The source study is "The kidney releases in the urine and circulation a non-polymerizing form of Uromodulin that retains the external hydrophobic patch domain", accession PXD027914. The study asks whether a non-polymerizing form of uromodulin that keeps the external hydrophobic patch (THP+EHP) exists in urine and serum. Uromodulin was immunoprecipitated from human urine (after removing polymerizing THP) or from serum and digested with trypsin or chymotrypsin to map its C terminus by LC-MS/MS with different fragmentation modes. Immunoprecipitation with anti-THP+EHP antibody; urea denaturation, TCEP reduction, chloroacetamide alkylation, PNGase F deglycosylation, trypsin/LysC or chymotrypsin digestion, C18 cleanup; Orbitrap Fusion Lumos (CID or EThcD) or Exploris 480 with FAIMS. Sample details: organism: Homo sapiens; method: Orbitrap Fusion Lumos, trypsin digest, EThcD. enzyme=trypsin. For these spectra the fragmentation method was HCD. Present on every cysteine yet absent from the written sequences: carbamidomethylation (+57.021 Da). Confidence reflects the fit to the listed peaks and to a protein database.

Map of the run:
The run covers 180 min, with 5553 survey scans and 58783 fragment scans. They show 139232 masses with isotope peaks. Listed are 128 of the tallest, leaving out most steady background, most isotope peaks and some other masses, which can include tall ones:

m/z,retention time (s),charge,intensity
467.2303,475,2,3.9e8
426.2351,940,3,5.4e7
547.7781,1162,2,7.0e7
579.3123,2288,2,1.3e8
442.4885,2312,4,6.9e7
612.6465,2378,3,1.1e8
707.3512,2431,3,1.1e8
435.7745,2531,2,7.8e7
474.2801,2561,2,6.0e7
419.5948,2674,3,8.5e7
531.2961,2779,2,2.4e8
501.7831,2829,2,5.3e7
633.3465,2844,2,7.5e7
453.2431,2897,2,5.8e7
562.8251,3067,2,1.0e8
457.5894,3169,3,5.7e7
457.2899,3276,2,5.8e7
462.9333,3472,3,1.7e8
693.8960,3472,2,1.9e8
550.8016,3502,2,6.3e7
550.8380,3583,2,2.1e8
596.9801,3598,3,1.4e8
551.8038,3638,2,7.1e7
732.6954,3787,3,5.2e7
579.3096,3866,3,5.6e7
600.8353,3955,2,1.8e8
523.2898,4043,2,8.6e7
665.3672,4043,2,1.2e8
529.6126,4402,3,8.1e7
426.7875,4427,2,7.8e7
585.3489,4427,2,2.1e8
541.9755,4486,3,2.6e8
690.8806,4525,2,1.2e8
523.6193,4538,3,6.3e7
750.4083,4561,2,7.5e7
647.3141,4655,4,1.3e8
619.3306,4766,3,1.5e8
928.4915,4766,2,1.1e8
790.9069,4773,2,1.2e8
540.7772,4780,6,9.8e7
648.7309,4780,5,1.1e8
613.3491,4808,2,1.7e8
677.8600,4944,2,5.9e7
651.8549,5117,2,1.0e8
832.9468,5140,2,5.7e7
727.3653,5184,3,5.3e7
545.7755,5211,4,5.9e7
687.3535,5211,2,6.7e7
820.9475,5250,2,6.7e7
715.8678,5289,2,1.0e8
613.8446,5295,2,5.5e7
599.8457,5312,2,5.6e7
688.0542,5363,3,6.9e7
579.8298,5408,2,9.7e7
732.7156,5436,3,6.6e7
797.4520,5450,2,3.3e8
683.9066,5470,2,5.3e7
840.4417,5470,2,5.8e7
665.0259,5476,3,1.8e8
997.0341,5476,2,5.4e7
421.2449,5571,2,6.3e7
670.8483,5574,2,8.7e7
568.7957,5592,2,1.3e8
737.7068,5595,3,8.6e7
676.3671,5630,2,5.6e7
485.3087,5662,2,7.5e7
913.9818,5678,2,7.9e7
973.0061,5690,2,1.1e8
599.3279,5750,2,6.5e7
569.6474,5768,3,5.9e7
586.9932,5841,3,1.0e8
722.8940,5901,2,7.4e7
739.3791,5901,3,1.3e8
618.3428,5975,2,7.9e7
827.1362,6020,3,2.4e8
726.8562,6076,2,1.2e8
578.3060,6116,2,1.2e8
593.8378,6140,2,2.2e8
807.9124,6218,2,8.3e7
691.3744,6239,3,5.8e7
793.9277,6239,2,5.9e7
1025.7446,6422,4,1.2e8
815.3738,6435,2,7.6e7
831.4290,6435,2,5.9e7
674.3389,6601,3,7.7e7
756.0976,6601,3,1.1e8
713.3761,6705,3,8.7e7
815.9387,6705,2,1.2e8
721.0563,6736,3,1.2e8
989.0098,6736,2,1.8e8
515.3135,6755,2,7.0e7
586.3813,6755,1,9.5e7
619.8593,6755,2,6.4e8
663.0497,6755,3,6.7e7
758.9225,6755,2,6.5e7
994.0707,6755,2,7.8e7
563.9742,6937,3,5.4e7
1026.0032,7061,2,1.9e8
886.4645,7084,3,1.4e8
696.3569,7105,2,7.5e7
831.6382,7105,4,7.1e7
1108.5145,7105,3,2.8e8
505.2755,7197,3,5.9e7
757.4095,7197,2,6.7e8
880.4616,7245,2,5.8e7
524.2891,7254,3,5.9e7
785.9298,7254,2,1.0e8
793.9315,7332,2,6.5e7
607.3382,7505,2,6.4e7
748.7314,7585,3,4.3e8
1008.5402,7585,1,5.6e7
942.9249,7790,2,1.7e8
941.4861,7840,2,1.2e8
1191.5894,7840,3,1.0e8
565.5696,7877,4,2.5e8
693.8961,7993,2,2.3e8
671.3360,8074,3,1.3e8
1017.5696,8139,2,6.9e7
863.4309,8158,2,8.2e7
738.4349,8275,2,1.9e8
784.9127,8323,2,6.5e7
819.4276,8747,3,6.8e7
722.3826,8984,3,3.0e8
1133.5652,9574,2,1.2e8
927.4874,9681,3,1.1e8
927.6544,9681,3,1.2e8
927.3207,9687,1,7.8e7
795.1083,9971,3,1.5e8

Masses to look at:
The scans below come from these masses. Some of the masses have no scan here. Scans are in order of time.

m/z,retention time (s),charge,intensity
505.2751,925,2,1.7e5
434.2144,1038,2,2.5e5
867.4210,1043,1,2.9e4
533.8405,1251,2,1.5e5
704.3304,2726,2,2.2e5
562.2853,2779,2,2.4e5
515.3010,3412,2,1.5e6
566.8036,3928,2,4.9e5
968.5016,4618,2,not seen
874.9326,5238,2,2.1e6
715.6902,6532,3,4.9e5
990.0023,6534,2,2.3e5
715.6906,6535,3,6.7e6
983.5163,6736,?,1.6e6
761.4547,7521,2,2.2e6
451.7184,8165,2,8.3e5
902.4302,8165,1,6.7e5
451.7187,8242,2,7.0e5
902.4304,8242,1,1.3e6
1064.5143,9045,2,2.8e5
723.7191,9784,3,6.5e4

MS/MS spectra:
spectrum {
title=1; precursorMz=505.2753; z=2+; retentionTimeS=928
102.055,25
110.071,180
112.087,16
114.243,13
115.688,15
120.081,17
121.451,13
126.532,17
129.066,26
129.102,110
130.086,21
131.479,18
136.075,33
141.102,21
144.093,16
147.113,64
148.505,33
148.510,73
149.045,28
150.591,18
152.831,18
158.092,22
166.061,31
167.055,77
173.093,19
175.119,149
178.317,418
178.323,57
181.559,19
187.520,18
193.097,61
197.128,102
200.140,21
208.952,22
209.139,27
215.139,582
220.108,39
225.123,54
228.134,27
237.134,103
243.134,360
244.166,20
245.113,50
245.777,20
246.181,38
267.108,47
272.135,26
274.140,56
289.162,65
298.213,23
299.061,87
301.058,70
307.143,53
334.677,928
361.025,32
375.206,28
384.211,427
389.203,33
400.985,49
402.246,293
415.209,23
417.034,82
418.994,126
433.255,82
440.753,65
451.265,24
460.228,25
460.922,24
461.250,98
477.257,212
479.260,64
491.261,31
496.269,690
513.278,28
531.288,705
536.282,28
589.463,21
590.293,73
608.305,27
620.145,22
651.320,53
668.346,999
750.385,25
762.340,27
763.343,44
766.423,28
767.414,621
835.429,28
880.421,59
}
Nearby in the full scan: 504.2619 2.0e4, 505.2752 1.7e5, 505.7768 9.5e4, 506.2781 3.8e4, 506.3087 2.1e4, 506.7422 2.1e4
Match: EIVHELNR [0.99]
Assignments: 668.346 is y5; 334.677 is y5 2+; 531.288 is y4; 496.269 is prec-H2O 2+; 767.414 is y6; 215.139 is a2; 384.211 is y6 2+; 243.134 is b2; 402.246 is y3; 110.071 is immonium H; 175.119 is y1; 237.134 is int(VH); 461.250 is b4-H2O; 590.293 is b5-H2O; 440.753 is y7 2+; 289.162 is y2; 479.260 is b4; 225.123 is b2-H2O; 651.320 is y5-NH3; 267.108 is int(HE); 375.206 is y6-H2O 2+; 513.278 is y4-H2O; 835.429 is b7; 608.305 is b5; 228.134 is int(LN); 209.139 is int(VH-CO); 272.135 is y2-NH3; 102.055 is a1; 750.385 is y6-NH3; 451.265 is a4; 158.092 is y1-NH3; 200.140 is int(LN-CO); 112.087 is immonium R-NH3

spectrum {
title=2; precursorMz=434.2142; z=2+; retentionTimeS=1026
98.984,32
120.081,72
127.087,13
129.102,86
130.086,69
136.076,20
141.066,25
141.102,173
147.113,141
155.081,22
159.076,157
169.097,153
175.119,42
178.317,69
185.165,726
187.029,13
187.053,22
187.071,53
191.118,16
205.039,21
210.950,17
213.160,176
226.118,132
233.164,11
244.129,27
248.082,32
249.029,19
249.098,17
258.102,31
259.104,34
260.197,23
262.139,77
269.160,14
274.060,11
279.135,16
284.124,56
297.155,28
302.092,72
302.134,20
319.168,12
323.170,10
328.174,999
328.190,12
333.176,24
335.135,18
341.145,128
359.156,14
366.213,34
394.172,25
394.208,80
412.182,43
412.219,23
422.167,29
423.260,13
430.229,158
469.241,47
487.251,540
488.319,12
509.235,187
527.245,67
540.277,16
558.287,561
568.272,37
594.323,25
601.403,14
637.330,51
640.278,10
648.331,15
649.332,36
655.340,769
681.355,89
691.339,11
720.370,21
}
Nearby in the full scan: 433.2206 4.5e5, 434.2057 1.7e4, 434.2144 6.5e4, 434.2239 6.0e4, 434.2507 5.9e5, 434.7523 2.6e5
Match: DASGNYLK [0.85]; other [0.15]
Assignments: 159.076 is a2; 147.113 is y1; 681.355 is y6; 129.102 is y1-H2O; 130.086 is y1-NH3; 187.071 is b2; 594.323 is y5; 260.197 is y2; 136.076 is immonium Y; 423.260 is y3

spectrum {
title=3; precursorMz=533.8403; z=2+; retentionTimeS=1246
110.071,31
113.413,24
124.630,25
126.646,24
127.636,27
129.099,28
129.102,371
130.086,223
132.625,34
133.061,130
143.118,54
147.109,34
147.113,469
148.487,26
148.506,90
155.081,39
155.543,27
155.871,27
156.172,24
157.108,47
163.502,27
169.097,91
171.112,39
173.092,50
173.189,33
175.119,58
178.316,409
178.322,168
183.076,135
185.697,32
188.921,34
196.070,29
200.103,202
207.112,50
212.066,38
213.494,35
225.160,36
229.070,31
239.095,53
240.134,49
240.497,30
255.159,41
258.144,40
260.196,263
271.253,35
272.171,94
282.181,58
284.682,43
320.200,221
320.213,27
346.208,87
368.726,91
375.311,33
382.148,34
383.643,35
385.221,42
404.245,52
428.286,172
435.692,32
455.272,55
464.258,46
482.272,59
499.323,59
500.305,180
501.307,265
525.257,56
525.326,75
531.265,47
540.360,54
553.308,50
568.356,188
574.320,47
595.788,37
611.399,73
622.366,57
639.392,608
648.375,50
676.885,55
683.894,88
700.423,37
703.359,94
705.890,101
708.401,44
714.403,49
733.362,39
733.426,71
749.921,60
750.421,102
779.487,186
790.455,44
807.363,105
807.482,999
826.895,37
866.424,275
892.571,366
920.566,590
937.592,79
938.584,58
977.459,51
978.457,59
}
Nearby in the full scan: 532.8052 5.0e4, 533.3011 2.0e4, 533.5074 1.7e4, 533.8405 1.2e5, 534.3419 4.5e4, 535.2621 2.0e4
Match: RAQVIAPAIK [0.99]
Assignments: 807.482 is b8; 639.392 is b6; 920.566 is b9; 147.113 is y1; 129.102 is y1-H2O; 892.571 is a9; 260.196 is y2; 130.086 is y1-NH3; 320.200 is b6 2+; 568.356 is b5; 779.487 is a8; 428.286 is y4; 368.726 is b7 2+; 169.097 is int(AP); 525.326 is prec-NH3 2+; 611.399 is a6; 499.323 is y5; 282.181 is int(IAP); 622.366 is b6-NH3; 455.272 is b4; 540.360 is a5; 404.245 is b8 2+; 240.134 is int(APA); 790.455 is b8-NH3; 284.682 is b5 2+
Probable co-eluting peptide: AQYEDIAQK, charge 2, m/z 533.26; its peaks: 200.103 is b2; 346.208 is y3; 574.320 is y5; 703.359 is y6; 866.424 is y7

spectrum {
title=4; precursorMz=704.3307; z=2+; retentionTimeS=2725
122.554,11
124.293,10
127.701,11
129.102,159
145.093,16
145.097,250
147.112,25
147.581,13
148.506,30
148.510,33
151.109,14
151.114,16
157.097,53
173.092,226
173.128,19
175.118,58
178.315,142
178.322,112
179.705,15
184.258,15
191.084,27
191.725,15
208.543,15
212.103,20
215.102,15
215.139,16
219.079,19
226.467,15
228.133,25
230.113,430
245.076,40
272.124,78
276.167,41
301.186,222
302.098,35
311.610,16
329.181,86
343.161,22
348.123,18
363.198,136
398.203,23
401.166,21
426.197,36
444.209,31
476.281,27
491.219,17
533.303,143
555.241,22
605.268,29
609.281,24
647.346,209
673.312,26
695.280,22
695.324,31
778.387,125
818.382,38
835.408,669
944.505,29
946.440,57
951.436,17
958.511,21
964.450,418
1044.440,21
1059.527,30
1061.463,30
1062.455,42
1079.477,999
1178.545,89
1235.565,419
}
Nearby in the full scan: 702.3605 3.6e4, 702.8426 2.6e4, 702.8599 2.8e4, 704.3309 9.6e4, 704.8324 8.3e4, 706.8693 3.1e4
Match: TAGVDEGMNGLSTR [0.99]
Assignments: 1079.477 is y10; 835.408 is y8; 230.113 is b3; 1235.565 is y12; 964.450 is y9; 145.097 is a2; 173.092 is b2; 301.186 is a4; 647.346 is y6; 129.102 is int(GV-CO); 533.303 is y5; 363.198 is y3; 778.387 is y7; 1178.545 is y11; 329.181 is b4; 272.124 is int(GVD); 175.118 is y1; 946.440 is y9-H2O; 157.097 is int(GV); 1062.455 is y10-NH3; 276.167 is y2; 245.076 is int(DE); 818.382 is y8-NH3; 426.197 is b5-H2O; 302.098 is int(DEG); 695.324 is prec-H2O 2+; 444.209 is b5; 1061.463 is y10-H2O; 476.281 is y4; 228.133 is int(AGV); 609.281 is y12-H2O 2+; 555.241 is b6-H2O; 343.161 is int(AGVD); 401.166 is int(GVDE); 212.103 is b3-H2O; 215.102 is int(VD)

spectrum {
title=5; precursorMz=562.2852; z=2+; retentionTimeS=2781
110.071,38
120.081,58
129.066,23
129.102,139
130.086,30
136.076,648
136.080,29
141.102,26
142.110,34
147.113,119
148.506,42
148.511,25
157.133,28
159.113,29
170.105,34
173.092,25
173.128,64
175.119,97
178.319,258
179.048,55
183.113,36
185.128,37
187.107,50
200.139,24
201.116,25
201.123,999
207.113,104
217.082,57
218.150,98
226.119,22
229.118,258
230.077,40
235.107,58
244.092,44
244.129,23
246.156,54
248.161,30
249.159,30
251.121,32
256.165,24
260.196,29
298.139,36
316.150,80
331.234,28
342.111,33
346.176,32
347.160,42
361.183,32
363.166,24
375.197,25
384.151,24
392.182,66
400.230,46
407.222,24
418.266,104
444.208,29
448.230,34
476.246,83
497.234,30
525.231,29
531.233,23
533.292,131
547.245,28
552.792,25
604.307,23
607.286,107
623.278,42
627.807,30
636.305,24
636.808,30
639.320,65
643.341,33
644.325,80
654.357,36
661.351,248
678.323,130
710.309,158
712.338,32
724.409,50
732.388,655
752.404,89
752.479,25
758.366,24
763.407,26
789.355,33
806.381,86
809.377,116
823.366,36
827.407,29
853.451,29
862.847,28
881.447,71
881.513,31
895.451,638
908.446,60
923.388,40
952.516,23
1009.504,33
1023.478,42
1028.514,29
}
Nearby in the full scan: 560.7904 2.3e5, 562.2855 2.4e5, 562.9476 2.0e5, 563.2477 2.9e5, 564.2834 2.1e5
Match: DLYAQDSIAK [0.99]
Assignments: 201.123 is a2; 732.388 is y7; 136.076 is immonium Y; 895.451 is y8; 229.118 is b2; 661.351 is y6; 129.102 is y1-H2O; 533.292 is y5; 147.113 is y1; 418.266 is y4; 207.113 is int(YA-CO); 218.150 is y2; 476.246 is int(LYAQ); 644.325 is y6-NH3; 316.150 is int(DSI); 392.182 is b3; 235.107 is int(YA); 244.092 is int(QD); 185.128 is int(IA); 298.139 is int(DSI-H2O); 448.230 is y8 2+; 643.341 is y6-H2O; 130.086 is y1-NH3; 444.208 is int(QDSI); 331.234 is y3; 157.133 is int(IA-CO); 200.139 is y2-H2O; 363.166 is int(YAQ)

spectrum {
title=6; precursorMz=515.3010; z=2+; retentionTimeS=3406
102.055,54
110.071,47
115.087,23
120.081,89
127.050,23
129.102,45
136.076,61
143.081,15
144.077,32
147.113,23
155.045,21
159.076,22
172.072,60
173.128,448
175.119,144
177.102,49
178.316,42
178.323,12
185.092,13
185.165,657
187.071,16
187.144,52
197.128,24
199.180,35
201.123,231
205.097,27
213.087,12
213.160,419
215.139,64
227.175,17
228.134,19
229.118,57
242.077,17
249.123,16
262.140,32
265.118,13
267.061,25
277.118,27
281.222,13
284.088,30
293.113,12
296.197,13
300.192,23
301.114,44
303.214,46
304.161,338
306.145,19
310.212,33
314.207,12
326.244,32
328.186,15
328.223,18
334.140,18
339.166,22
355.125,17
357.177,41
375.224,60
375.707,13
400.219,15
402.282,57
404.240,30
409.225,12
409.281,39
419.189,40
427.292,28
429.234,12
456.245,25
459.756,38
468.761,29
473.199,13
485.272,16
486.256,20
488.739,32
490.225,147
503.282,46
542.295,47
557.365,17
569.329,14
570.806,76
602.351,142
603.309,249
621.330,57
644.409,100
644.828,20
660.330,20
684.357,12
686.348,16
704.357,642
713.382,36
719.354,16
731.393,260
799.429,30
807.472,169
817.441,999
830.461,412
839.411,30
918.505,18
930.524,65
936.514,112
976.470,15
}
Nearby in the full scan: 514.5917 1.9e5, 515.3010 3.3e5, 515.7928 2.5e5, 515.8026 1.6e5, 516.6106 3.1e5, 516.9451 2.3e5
Match: LVLTLDAER [0.85]; other [0.15]
Assignments: 817.441 is y7; 185.165 is a2; 704.357 is y6; 213.160 is b2; 304.161 is y2; 603.309 is y5; 201.123 is int(LD-CO); 490.225 is y4; 175.119 is y1; 215.139 is int(LT); 229.118 is int(LD); 102.055 is immonium E; 187.144 is int(LT-CO); 409.281 is b4-H2O; 310.212 is int(LTL-H2O); 326.244 is b3; 799.429 is y7-H2O; 427.292 is b4; 197.128 is int(LT-H2O); 159.076 is int(DA-CO); 328.223 is int(LTL); 187.071 is int(DA); 686.348 is y6-H2O; 400.219 is y7-H2O 2+; 473.199 is y4-NH3; 296.197 is int(VLT-H2O); 314.207 is int(VLT); 409.225 is y7 2+
Probable co-eluting peptide: NGETGFEYELVKR, charge 3, m/z 514.59; its peaks: 172.072 is b2; 301.114 is b3; 303.214 is y2; 402.282 is y3; 644.409 is y5; 807.472 is y6; 936.514 is y7

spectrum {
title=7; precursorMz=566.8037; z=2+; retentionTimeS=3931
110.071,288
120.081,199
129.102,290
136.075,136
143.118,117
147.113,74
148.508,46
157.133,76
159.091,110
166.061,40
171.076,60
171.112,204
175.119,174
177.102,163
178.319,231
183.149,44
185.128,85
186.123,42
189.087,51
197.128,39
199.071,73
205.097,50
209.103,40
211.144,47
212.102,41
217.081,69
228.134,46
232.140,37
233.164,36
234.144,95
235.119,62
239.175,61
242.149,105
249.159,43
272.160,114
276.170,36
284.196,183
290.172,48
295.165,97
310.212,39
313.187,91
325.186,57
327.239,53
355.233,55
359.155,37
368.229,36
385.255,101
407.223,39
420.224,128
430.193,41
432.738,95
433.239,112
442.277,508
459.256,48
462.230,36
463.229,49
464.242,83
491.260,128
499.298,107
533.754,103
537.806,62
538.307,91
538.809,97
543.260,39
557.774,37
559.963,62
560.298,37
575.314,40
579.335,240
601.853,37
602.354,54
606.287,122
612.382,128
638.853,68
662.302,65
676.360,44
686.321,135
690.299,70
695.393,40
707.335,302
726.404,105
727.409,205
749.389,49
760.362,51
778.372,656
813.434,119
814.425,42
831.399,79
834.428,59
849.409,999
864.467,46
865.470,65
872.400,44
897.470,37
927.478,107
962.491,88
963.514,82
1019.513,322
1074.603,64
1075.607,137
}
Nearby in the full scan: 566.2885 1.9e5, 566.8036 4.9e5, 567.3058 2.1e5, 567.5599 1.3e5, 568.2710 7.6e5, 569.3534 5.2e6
Match: LGIAATDAWSK [0.99]
Assignments: 849.409 is y8; 778.372 is y7; 1019.513 is y10; 707.335 is y6; 129.102 is y1-H2O; 171.112 is b2; 284.196 is b3; 491.260 is y4; 420.224 is y3; 606.287 is y5; 143.118 is a2; 159.091 is immonium W; 242.149 is int(GIA); 234.144 is y2; 313.187 is int(GIAA); 962.491 is y9; 831.399 is y8-H2O; 147.113 is y1; 355.233 is b4; 327.239 is a4; 760.362 is y7-H2O; 359.155 is int(AATD)

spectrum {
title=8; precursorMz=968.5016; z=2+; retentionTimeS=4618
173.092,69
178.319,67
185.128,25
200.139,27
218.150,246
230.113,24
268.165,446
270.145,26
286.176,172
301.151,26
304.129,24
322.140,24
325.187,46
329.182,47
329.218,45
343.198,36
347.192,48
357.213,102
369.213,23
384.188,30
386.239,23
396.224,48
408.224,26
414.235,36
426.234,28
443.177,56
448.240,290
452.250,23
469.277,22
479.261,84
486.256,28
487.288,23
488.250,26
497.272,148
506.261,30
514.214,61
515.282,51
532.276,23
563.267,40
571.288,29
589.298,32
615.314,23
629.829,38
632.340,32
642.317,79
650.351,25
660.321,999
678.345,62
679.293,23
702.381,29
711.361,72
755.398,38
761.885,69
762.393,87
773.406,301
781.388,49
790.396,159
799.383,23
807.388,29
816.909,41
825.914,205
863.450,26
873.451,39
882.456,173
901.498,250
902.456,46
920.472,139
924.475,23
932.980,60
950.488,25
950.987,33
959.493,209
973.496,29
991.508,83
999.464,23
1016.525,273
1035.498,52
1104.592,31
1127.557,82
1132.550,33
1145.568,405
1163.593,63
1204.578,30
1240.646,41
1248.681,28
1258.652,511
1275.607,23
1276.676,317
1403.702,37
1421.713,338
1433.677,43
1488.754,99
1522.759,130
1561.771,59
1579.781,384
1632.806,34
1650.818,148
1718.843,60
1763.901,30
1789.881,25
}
Match: ATLAGTYLEDKLPDTEAK [0.99]
Assignments: 660.321 is y6; 1258.652 is y11; 268.165 is b3-H2O; 1145.568 is y10; 1579.781 is y14; 1421.713 is y12; 1276.676 is b12; 773.406 is y7; 448.240 is y4; 1016.525 is y9; 901.498 is y8; 218.150 is y2; 959.493 is prec-H2O 2+; 825.914 is y15 2+; 882.456 is y16 2+; 286.176 is b3; 790.396 is y14 2+; 497.272 is b6-H2O; 1650.818 is y15; 920.472 is b9; 1522.759 is y13; 357.213 is b4; 1488.754 is b14; 762.393 is y13 2+ iso1; 1127.557 is y10-H2O; 711.361 is y12 2+; 173.092 is b2; 761.885 is y13 2+; 1163.593 is b11; 678.345 is b7; 514.214 is int(PDTEA); 1718.843 is b16; 932.980 is y17 2+; 1561.771 is y14-H2O; 443.177 is int(PDTE); 1035.498 is b10; 515.282 is b6; 781.388 is y14-H2O 2+; 396.224 is b5-H2O; 347.192 is y3; 329.182 is y3-H2O; 902.456 is b9-H2O; 329.218 is a4; 816.909 is y15-H2O 2+; 1240.646 is y11-H2O; 563.267 is y5; 873.451 is y16-H2O 2+; 755.398 is y7-H2O; 629.829 is y11 2+; 1403.702 is y12-H2O; 343.198 is int(TLAG); 414.235 is b5; 1632.806 is y15-H2O; 1763.901 is y16; 486.256 is int(LEDK); 1248.681 is a12; 200.139 is y2-H2O; 1789.881 is b17; 650.351 is a7; 185.128 is int(LA); 304.129 is int(GTY-H2O); 230.113 is int(AGT); 322.140 is int(GTY); 386.239 is a5; 487.288 is a6; 924.475 is y17-NH3 2+

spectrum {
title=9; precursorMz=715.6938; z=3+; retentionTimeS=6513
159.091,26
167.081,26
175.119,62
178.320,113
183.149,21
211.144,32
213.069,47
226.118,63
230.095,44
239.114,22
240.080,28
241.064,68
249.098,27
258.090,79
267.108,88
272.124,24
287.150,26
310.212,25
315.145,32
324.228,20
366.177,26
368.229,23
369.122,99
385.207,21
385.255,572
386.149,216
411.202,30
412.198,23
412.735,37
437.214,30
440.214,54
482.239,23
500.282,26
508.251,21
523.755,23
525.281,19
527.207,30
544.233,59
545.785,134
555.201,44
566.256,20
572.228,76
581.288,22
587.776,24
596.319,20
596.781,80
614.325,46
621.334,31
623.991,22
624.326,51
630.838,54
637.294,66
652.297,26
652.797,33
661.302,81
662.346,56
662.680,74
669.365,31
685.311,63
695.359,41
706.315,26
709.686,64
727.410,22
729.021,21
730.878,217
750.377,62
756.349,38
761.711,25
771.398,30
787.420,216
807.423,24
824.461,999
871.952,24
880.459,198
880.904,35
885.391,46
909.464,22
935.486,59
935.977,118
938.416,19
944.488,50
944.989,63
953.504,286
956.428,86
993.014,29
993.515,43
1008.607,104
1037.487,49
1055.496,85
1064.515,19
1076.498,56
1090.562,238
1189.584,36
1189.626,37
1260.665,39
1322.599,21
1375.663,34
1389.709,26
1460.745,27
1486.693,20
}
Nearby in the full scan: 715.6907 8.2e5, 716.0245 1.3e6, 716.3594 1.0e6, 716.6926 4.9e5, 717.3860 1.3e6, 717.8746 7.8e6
Match: CPQWLAEAVHEPLNDPLR [0.99]
Assignments: 824.461 is y7; 385.255 is y3; 953.504 is y8; 1090.562 is y9; 730.878 is y13 2+; 787.420 is y14 2+; 386.149 is b3; 880.459 is y15 2+; 545.785 is y9 2+; 935.977 is y16-NH3 2+; 369.122 is b3-NH3; 267.108 is int(HE); 956.428 is b8; 1055.496 is b9; 661.302 is b11 2+; 596.781 is b10 2+; 258.090 is b2; 572.228 is b4; 662.680 is y17 3+ iso1; 709.686 is prec-H2O 3+; 226.118 is int(PQ); 944.989 is y16 2+ iso1; 685.311 is b5; 175.119 is y1; 935.486 is y8-H2O; 544.233 is a4; 662.346 is y17 3+; 630.838 is y11 2+; 440.214 is int(PLND); 944.488 is y16 2+; 1037.487 is b9-H2O; 885.391 is b7; 614.325 is y5; 230.095 is a2; 555.201 is b4-NH3; 993.515 is y17 2+ iso1; 695.359 is y12 2+; 1260.665 is y11; 756.349 is b6; 1189.626 is y10; 412.735 is y7 2+; 880.904 is b15 2+; 652.797 is b11-H2O 2+ iso1; 315.145 is int(QW); 211.144 is int(PL); 437.214 is int(EAVH); 993.014 is y17 2+; 240.080 is b2-H2O; 249.098 is int(HE-H2O); 1460.745 is y13; 652.297 is b11-H2O 2+; 159.091 is immonium W; 500.282 is y4; 1389.709 is y12; 366.177 is int(VHE); 287.150 is int(QW-CO); 272.124 is int(AEA); 587.776 is b10-H2O 2+; 871.952 is y15-NH3 2+; 368.229 is y3-NH3; 412.198 is int(PQW); 239.114 is int(HE-CO); 727.410 is y6; 385.207 is int(LAEA); 183.149 is int(PL-CO); 596.319 is y5-H2O; 525.281 is int(PQWL); 938.416 is b8-H2O

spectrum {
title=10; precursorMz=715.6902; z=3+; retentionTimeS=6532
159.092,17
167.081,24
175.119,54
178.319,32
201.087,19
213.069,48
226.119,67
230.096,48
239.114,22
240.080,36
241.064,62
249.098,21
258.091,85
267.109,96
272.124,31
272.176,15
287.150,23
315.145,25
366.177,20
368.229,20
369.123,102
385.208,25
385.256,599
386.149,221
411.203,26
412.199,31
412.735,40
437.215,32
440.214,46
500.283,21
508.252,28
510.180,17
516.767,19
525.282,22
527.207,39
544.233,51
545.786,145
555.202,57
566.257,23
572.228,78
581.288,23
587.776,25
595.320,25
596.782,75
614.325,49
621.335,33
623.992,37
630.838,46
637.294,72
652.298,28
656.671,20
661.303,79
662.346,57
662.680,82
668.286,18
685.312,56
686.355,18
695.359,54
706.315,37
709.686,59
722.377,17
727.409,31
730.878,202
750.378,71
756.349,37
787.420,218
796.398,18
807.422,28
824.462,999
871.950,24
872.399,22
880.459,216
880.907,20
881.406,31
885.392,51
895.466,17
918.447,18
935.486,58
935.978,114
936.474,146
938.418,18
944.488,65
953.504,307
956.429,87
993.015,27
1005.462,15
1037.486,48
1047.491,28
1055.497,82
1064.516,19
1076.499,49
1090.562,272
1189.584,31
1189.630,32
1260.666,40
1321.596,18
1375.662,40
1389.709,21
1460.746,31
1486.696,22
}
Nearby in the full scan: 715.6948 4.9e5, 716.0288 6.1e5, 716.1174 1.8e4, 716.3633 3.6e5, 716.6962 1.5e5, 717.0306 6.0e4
Same precursor as scan 9 and at about the same time. The peaks in common include scan 9's y12 2+, y13, y13 2+, y14 2+, y15 2+, y16 2+, y17 2+ and y17 3+.
Match: CPQWLAEAVHEPLNDPLR [0.99]
Assignments: 824.462 is y7; 385.256 is y3; 953.504 is y8; 1090.562 is y9; 386.149 is b3; 787.420 is y14 2+; 880.459 is y15 2+; 730.878 is y13 2+; 936.474 is y8-NH3; 545.786 is y9 2+; 935.978 is y16-NH3 2+; 369.123 is b3-NH3; 267.109 is int(HE); 956.429 is b8; 258.091 is b2; 1055.497 is b9; 662.680 is y17 3+ iso1; 661.303 is b11 2+; 572.228 is b4; 596.782 is b10 2+; 226.119 is int(PQ); 944.488 is y16 2+; 709.686 is prec-H2O 3+; 935.486 is y8-H2O; 662.346 is y17 3+; 555.202 is b4-NH3; 685.312 is b5; 175.119 is y1; 695.359 is y12 2+; 885.392 is b7; 544.233 is a4; 614.325 is y5; 230.096 is a2; 1037.486 is b9-H2O; 440.214 is int(PLND); 630.838 is y11 2+; 412.735 is y7 2+; 1260.666 is y11; 756.349 is b6; 240.080 is b2-H2O; 1189.630 is y10; 437.215 is int(EAVH); 881.406 is b15 2+ iso1; 272.124 is int(AEA); 1460.746 is y13; 727.409 is y6; 412.199 is int(PQW); 652.298 is b11-H2O 2+; 993.015 is y17 2+; 385.208 is int(LAEA); 595.320 is y10 2+; 315.145 is int(QW); 587.776 is b10-H2O 2+; 871.950 is y15-NH3 2+; 287.150 is int(QW-CO); 239.114 is int(HE-CO); 525.282 is int(PQWL); 872.399 is b15-NH3 2+; 500.283 is y4; 1389.709 is y12; 249.098 is int(HE-H2O); 366.177 is int(VHE); 880.907 is b15 2+; 368.229 is y3-NH3; 201.087 is int(AE); 938.418 is b8-H2O; 1321.596 is b11; 668.286 is b5-NH3; 686.355 is y12-H2O 2+; 159.092 is immonium W

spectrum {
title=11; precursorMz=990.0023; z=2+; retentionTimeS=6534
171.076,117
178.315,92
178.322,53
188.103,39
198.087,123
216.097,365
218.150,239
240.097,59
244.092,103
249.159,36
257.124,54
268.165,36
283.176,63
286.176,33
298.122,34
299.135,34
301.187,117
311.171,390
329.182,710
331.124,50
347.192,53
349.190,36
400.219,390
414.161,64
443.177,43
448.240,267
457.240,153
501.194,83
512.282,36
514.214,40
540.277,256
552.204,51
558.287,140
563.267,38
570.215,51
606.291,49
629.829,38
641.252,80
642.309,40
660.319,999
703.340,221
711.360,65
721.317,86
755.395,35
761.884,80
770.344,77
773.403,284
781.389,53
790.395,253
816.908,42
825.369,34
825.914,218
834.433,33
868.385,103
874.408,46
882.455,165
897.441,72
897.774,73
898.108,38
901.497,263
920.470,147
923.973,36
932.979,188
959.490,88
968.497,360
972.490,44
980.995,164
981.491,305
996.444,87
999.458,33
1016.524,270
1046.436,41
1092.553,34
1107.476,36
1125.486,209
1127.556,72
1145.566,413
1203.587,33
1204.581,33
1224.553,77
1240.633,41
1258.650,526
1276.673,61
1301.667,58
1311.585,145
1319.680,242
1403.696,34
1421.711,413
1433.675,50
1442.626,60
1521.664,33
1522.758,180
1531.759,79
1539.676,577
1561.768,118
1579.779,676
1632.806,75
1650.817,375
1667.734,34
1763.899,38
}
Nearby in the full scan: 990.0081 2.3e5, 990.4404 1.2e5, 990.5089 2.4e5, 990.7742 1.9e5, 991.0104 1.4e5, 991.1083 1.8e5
Relative to scan 8, this peptide measures about 43.00 Da heavier. Recurring here: that scan's y13 2+, y14, y14 2+, y15, y15 2+, y16, y16 2+ and y17 2+. Shifted by that mass: scan 8's b2 to 216.097, b3 to 329.182, b4 to 400.219, b5 to 457.240, b6 to 558.287.
Match: [Carbamyl]-ATLAGTYLEDKLPDTEAK [0.90]
Assignments: 660.319 is y6; 329.182 is b3; 1579.779 is y14; 1258.650 is y11; 1421.711 is y12; 1145.566 is y10; 311.171 is b3-H2O; 400.219 is b4; 1650.817 is y15; 216.097 is b2; 981.491 is prec-NH3 2+; 773.403 is y7; 1016.524 is y9; 448.240 is y4; 901.497 is y8; 540.277 is b6-H2O; 790.395 is y14 2+; 1319.680 is b12; 218.150 is y2; 703.340 is b7-H2O; 825.914 is y15 2+; 932.979 is y17 2+; 1522.758 is y13; 882.455 is y16 2+; 980.995 is prec-H2O 2+; 457.240 is b5; 558.287 is b6; 198.087 is b2-H2O; 1561.768 is y14-H2O; 301.187 is a3; 761.884 is y13 2+; 1531.759 is b14; 1632.806 is b15; 1127.556 is y10-H2O; 711.360 is y12 2+; 1301.667 is b12-H2O; 781.389 is y14-H2O 2+; 347.192 is y3; 443.177 is int(PDTE); 816.908 is b15 2+; 1240.633 is y11-H2O; 514.214 is int(PDTEA); 642.309 is y6-H2O; 188.103 is a2; 629.829 is y11 2+; 563.267 is y5; 1763.899 is y16; 923.973 is y17-H2O 2+; 268.165 is int(TLA-H2O); 755.395 is y7-H2O; 1403.696 is y12-H2O; 834.433 is b8; 286.176 is int(TLA)

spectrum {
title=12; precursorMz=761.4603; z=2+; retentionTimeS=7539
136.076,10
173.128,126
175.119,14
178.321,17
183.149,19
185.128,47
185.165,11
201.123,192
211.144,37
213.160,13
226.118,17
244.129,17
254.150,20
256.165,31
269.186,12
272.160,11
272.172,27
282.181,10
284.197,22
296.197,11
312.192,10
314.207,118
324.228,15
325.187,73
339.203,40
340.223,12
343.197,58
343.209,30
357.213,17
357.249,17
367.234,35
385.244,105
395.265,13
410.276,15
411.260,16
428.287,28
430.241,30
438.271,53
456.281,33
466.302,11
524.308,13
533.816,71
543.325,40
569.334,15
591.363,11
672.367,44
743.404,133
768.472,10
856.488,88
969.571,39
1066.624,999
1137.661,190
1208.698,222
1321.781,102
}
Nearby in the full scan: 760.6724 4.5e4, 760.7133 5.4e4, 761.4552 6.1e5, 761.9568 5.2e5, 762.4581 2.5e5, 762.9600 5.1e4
Match: TVIAAPLIAELSAPR [0.90]
Assignments: 1066.624 is y10; 1208.698 is y12; 201.123 is b2; 1137.661 is y11; 743.404 is y7; 173.128 is a2; 314.207 is b3; 385.244 is b4; 1321.781 is y13; 856.488 is y8; 533.816 is y10 2+; 438.271 is b5-H2O; 185.128 is int(IA); 672.367 is y6; 543.325 is y5; 969.571 is y9; 211.144 is int(PL); 367.234 is b4-H2O; 456.281 is b5; 256.165 is int(IAA); 430.241 is y4; 343.209 is y3; 428.287 is a5; 272.172 is y2; 284.197 is int(VIA); 254.150 is int(LSA-H2O); 183.149 is int(PL-CO); 357.249 is a4; 324.228 is int(PLI); 569.334 is y11 2+; 175.119 is y1; 524.308 is int(PLIAE); 213.160 is int(VI); 395.265 is int(APLI); 296.197 is b3-H2O; 185.165 is int(VI-CO); 272.160 is int(LSA); 282.181 is int(APL)

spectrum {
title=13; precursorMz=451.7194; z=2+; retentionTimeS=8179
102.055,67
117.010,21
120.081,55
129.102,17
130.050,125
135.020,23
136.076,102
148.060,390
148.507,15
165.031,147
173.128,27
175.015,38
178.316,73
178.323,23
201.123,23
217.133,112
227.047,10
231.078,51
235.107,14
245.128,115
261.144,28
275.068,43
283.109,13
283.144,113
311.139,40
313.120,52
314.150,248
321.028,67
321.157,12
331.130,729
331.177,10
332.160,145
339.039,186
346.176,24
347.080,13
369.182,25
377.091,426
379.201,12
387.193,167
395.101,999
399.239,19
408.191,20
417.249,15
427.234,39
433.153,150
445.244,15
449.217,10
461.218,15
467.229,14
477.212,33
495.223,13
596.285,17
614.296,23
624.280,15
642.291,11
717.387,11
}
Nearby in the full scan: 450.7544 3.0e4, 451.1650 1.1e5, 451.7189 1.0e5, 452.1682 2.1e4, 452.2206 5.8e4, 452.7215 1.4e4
Match: YFPFSIE [0.95]
Assignments: 148.060 is y1; 130.050 is y1-H2O; 283.144 is a2; 136.076 is immonium Y; 102.055 is immonium E; 120.081 is immonium F; 311.139 is b2; 261.144 is y2; 614.296 is a5; 408.191 is b3; 624.280 is b5-H2O; 642.291 is b5

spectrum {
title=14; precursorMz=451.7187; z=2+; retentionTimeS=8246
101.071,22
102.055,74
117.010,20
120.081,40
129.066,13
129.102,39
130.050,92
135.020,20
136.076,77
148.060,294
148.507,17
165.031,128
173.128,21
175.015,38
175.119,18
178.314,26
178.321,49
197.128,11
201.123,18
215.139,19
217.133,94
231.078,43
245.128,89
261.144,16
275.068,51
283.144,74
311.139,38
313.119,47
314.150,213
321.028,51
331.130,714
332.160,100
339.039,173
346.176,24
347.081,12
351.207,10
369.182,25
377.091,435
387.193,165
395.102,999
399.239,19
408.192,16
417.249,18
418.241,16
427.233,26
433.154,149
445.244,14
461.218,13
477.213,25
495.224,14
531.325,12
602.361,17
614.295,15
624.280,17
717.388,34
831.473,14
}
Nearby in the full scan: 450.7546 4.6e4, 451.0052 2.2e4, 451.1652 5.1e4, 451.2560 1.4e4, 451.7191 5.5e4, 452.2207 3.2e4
Same precursor as scan 13. The peaks in common include scan 13's b2, b3, y1 and y2.
Match: YFPFSIE [0.85]; other [0.15]
Assignments: 148.060 is y1; 130.050 is y1-H2O; 136.076 is immonium Y; 283.144 is a2; 102.055 is immonium E; 120.081 is immonium F; 311.139 is b2; 624.280 is b5-H2O; 408.192 is b3; 261.144 is y2
Probable co-eluting peptide: GAVKELEELLDALKDR, charge 4, m/z 450.50; its peaks: 129.066 is b2; 175.119 is y1; 418.241 is y3; 531.325 is y4; 602.361 is y5; 717.388 is y6

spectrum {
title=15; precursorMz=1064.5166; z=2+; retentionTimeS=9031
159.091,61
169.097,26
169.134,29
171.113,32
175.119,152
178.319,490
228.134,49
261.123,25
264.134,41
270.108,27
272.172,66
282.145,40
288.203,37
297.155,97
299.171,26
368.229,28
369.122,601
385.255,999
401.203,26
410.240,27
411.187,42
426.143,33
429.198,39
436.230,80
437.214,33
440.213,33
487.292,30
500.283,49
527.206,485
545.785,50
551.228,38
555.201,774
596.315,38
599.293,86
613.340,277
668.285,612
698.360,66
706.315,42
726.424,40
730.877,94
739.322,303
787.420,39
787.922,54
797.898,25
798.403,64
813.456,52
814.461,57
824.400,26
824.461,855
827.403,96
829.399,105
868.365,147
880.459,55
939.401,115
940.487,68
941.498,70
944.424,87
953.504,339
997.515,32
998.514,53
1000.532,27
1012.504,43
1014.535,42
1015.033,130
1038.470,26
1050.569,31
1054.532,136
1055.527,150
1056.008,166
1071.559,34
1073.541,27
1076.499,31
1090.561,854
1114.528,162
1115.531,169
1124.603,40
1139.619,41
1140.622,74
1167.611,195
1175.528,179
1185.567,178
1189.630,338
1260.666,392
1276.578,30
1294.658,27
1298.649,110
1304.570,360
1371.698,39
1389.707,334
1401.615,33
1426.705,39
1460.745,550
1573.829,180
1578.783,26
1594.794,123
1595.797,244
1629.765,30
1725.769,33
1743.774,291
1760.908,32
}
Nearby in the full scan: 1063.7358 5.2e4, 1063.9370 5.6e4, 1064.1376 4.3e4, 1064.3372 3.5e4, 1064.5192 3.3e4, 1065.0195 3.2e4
Compared with scan 10, this peptide measures about 17.03 Da lighter. The peaks in common include scan 10's y9 2+, y10, y11, y12, y13, y13 2+, y14 2+ and y15 2+. Moved by the same mass: that scan's b3 to 369.122, b4 to 555.201, b5 to 668.285, b6 to 739.322, b7 to 868.365.
Match: CPQ[Ammonia-loss]WLAEAVHEPLNDPLR [0.75]; other [0.25]
Assignments: 385.255 is y3; 824.461 is y7; 1090.561 is y9; 555.201 is b4; 668.285 is b5; 369.122 is b3; 1460.745 is y13; 527.206 is a4; 1260.666 is y11; 1304.570 is b11; 953.504 is y8; 1189.630 is y10; 1389.707 is y12; 739.322 is b6; 1743.774 is b15; 1573.829 is y14; 1175.528 is b10; 1056.008 is prec-NH3 2+; 175.119 is y1; 868.365 is b7; 939.401 is b8; 730.877 is y13 2+; 159.091 is immonium W; 880.459 is y15 2+; 787.922 is y14 2+ iso1; 545.785 is y9 2+; 500.283 is y4; 228.134 is int(LN); 787.420 is y14 2+; 1371.698 is y12-H2O; 596.315 is y5-H2O; 288.203 is y2; 1725.769 is b15-H2O; 437.214 is int(EAVH); 1401.615 is b12; 440.213 is int(PLND); 171.113 is int(AV); 1276.578 is a11; 368.229 is y3-NH3; 1073.541 is y9-NH3; 1038.470 is b9

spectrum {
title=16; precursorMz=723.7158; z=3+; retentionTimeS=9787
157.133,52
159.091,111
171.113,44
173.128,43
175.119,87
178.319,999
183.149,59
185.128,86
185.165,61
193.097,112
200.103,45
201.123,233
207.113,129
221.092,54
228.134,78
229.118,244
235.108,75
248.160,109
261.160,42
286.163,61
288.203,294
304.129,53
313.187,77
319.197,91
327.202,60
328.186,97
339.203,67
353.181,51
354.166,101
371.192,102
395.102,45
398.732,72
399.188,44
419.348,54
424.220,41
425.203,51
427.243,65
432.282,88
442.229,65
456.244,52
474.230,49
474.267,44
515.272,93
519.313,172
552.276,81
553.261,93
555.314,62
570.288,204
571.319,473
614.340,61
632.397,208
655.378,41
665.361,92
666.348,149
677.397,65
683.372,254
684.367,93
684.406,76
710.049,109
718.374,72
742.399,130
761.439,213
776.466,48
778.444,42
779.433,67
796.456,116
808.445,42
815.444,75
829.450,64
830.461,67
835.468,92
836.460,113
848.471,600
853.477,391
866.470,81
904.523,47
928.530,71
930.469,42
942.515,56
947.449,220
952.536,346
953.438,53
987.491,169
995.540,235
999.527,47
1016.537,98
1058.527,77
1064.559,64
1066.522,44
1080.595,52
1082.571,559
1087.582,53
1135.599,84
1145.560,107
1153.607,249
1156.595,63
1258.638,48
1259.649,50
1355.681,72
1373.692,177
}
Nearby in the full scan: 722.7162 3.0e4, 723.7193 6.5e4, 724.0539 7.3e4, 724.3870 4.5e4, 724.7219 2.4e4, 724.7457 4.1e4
Match: QELAQLLGYASFSELSLATK [0.90]
Assignments: 848.471 is y8; 1082.571 is y10; 853.477 is b8; 683.372 is b6; 1153.607 is y11; 995.540 is y9; 201.123 is int(LS); 761.439 is y7; 632.397 is y6; 570.288 is b5; 1373.692 is y13; 519.313 is y5; 666.348 is b6-NH3; 207.113 is int(YA-CO); 796.456 is b7; 193.097 is int(GY-CO); 248.160 is y2; 371.192 is b3; 354.166 is b3-NH3; 1016.537 is b9; 553.261 is b5-NH3; 665.361 is b6-H2O; 835.468 is b8-H2O; 319.197 is y3; 432.282 is y4; 185.128 is int(LA); 1135.599 is y11-H2O; 552.276 is b5-H2O; 313.187 is int(LAQ); 235.108 is int(YA); 1355.681 is y13-H2O; 779.433 is b7-NH3; 830.461 is y8-H2O; 442.229 is b4; 1064.559 is y10-H2O; 1156.595 is b11-H2O; 221.092 is int(GY); 1087.582 is b10; 157.133 is int(LA-CO); 425.203 is b4-NH3; 353.181 is b3-H2O; 200.103 is int(AQ); 171.113 is int(LG); 173.128 is int(LS-CO); 778.444 is b7-H2O; 655.378 is a6; 424.220 is b4-H2O

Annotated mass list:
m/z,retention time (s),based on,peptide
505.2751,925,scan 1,EIVHELNR
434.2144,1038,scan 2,DASGNYLK
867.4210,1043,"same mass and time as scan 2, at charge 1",DASGNYLK
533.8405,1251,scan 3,RAQVIAPAIK
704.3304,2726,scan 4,TAGVDEGMNGLSTR
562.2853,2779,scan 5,DLYAQDSIAK
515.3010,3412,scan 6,LVLTLDAER
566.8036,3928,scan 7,LGIAATDAWSK
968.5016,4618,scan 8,ATLAGTYLEDKLPDTEAK
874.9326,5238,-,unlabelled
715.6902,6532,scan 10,CPQWLAEAVHEPLNDPLR
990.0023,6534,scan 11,[Carbamyl]-ATLAGTYLEDKLPDTEAK
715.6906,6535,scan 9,CPQWLAEAVHEPLNDPLR
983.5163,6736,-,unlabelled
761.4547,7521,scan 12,TVIAAPLIAELSAPR
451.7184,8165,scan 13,YFPFSIE
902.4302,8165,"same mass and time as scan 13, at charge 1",YFPFSIE
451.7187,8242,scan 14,YFPFSIE
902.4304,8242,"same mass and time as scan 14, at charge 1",YFPFSIE
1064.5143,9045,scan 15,CPQ[Ammonia-loss]WLAEAVHEPLNDPLR (uncertain)
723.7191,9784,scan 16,QELAQLLGYASFSELSLATK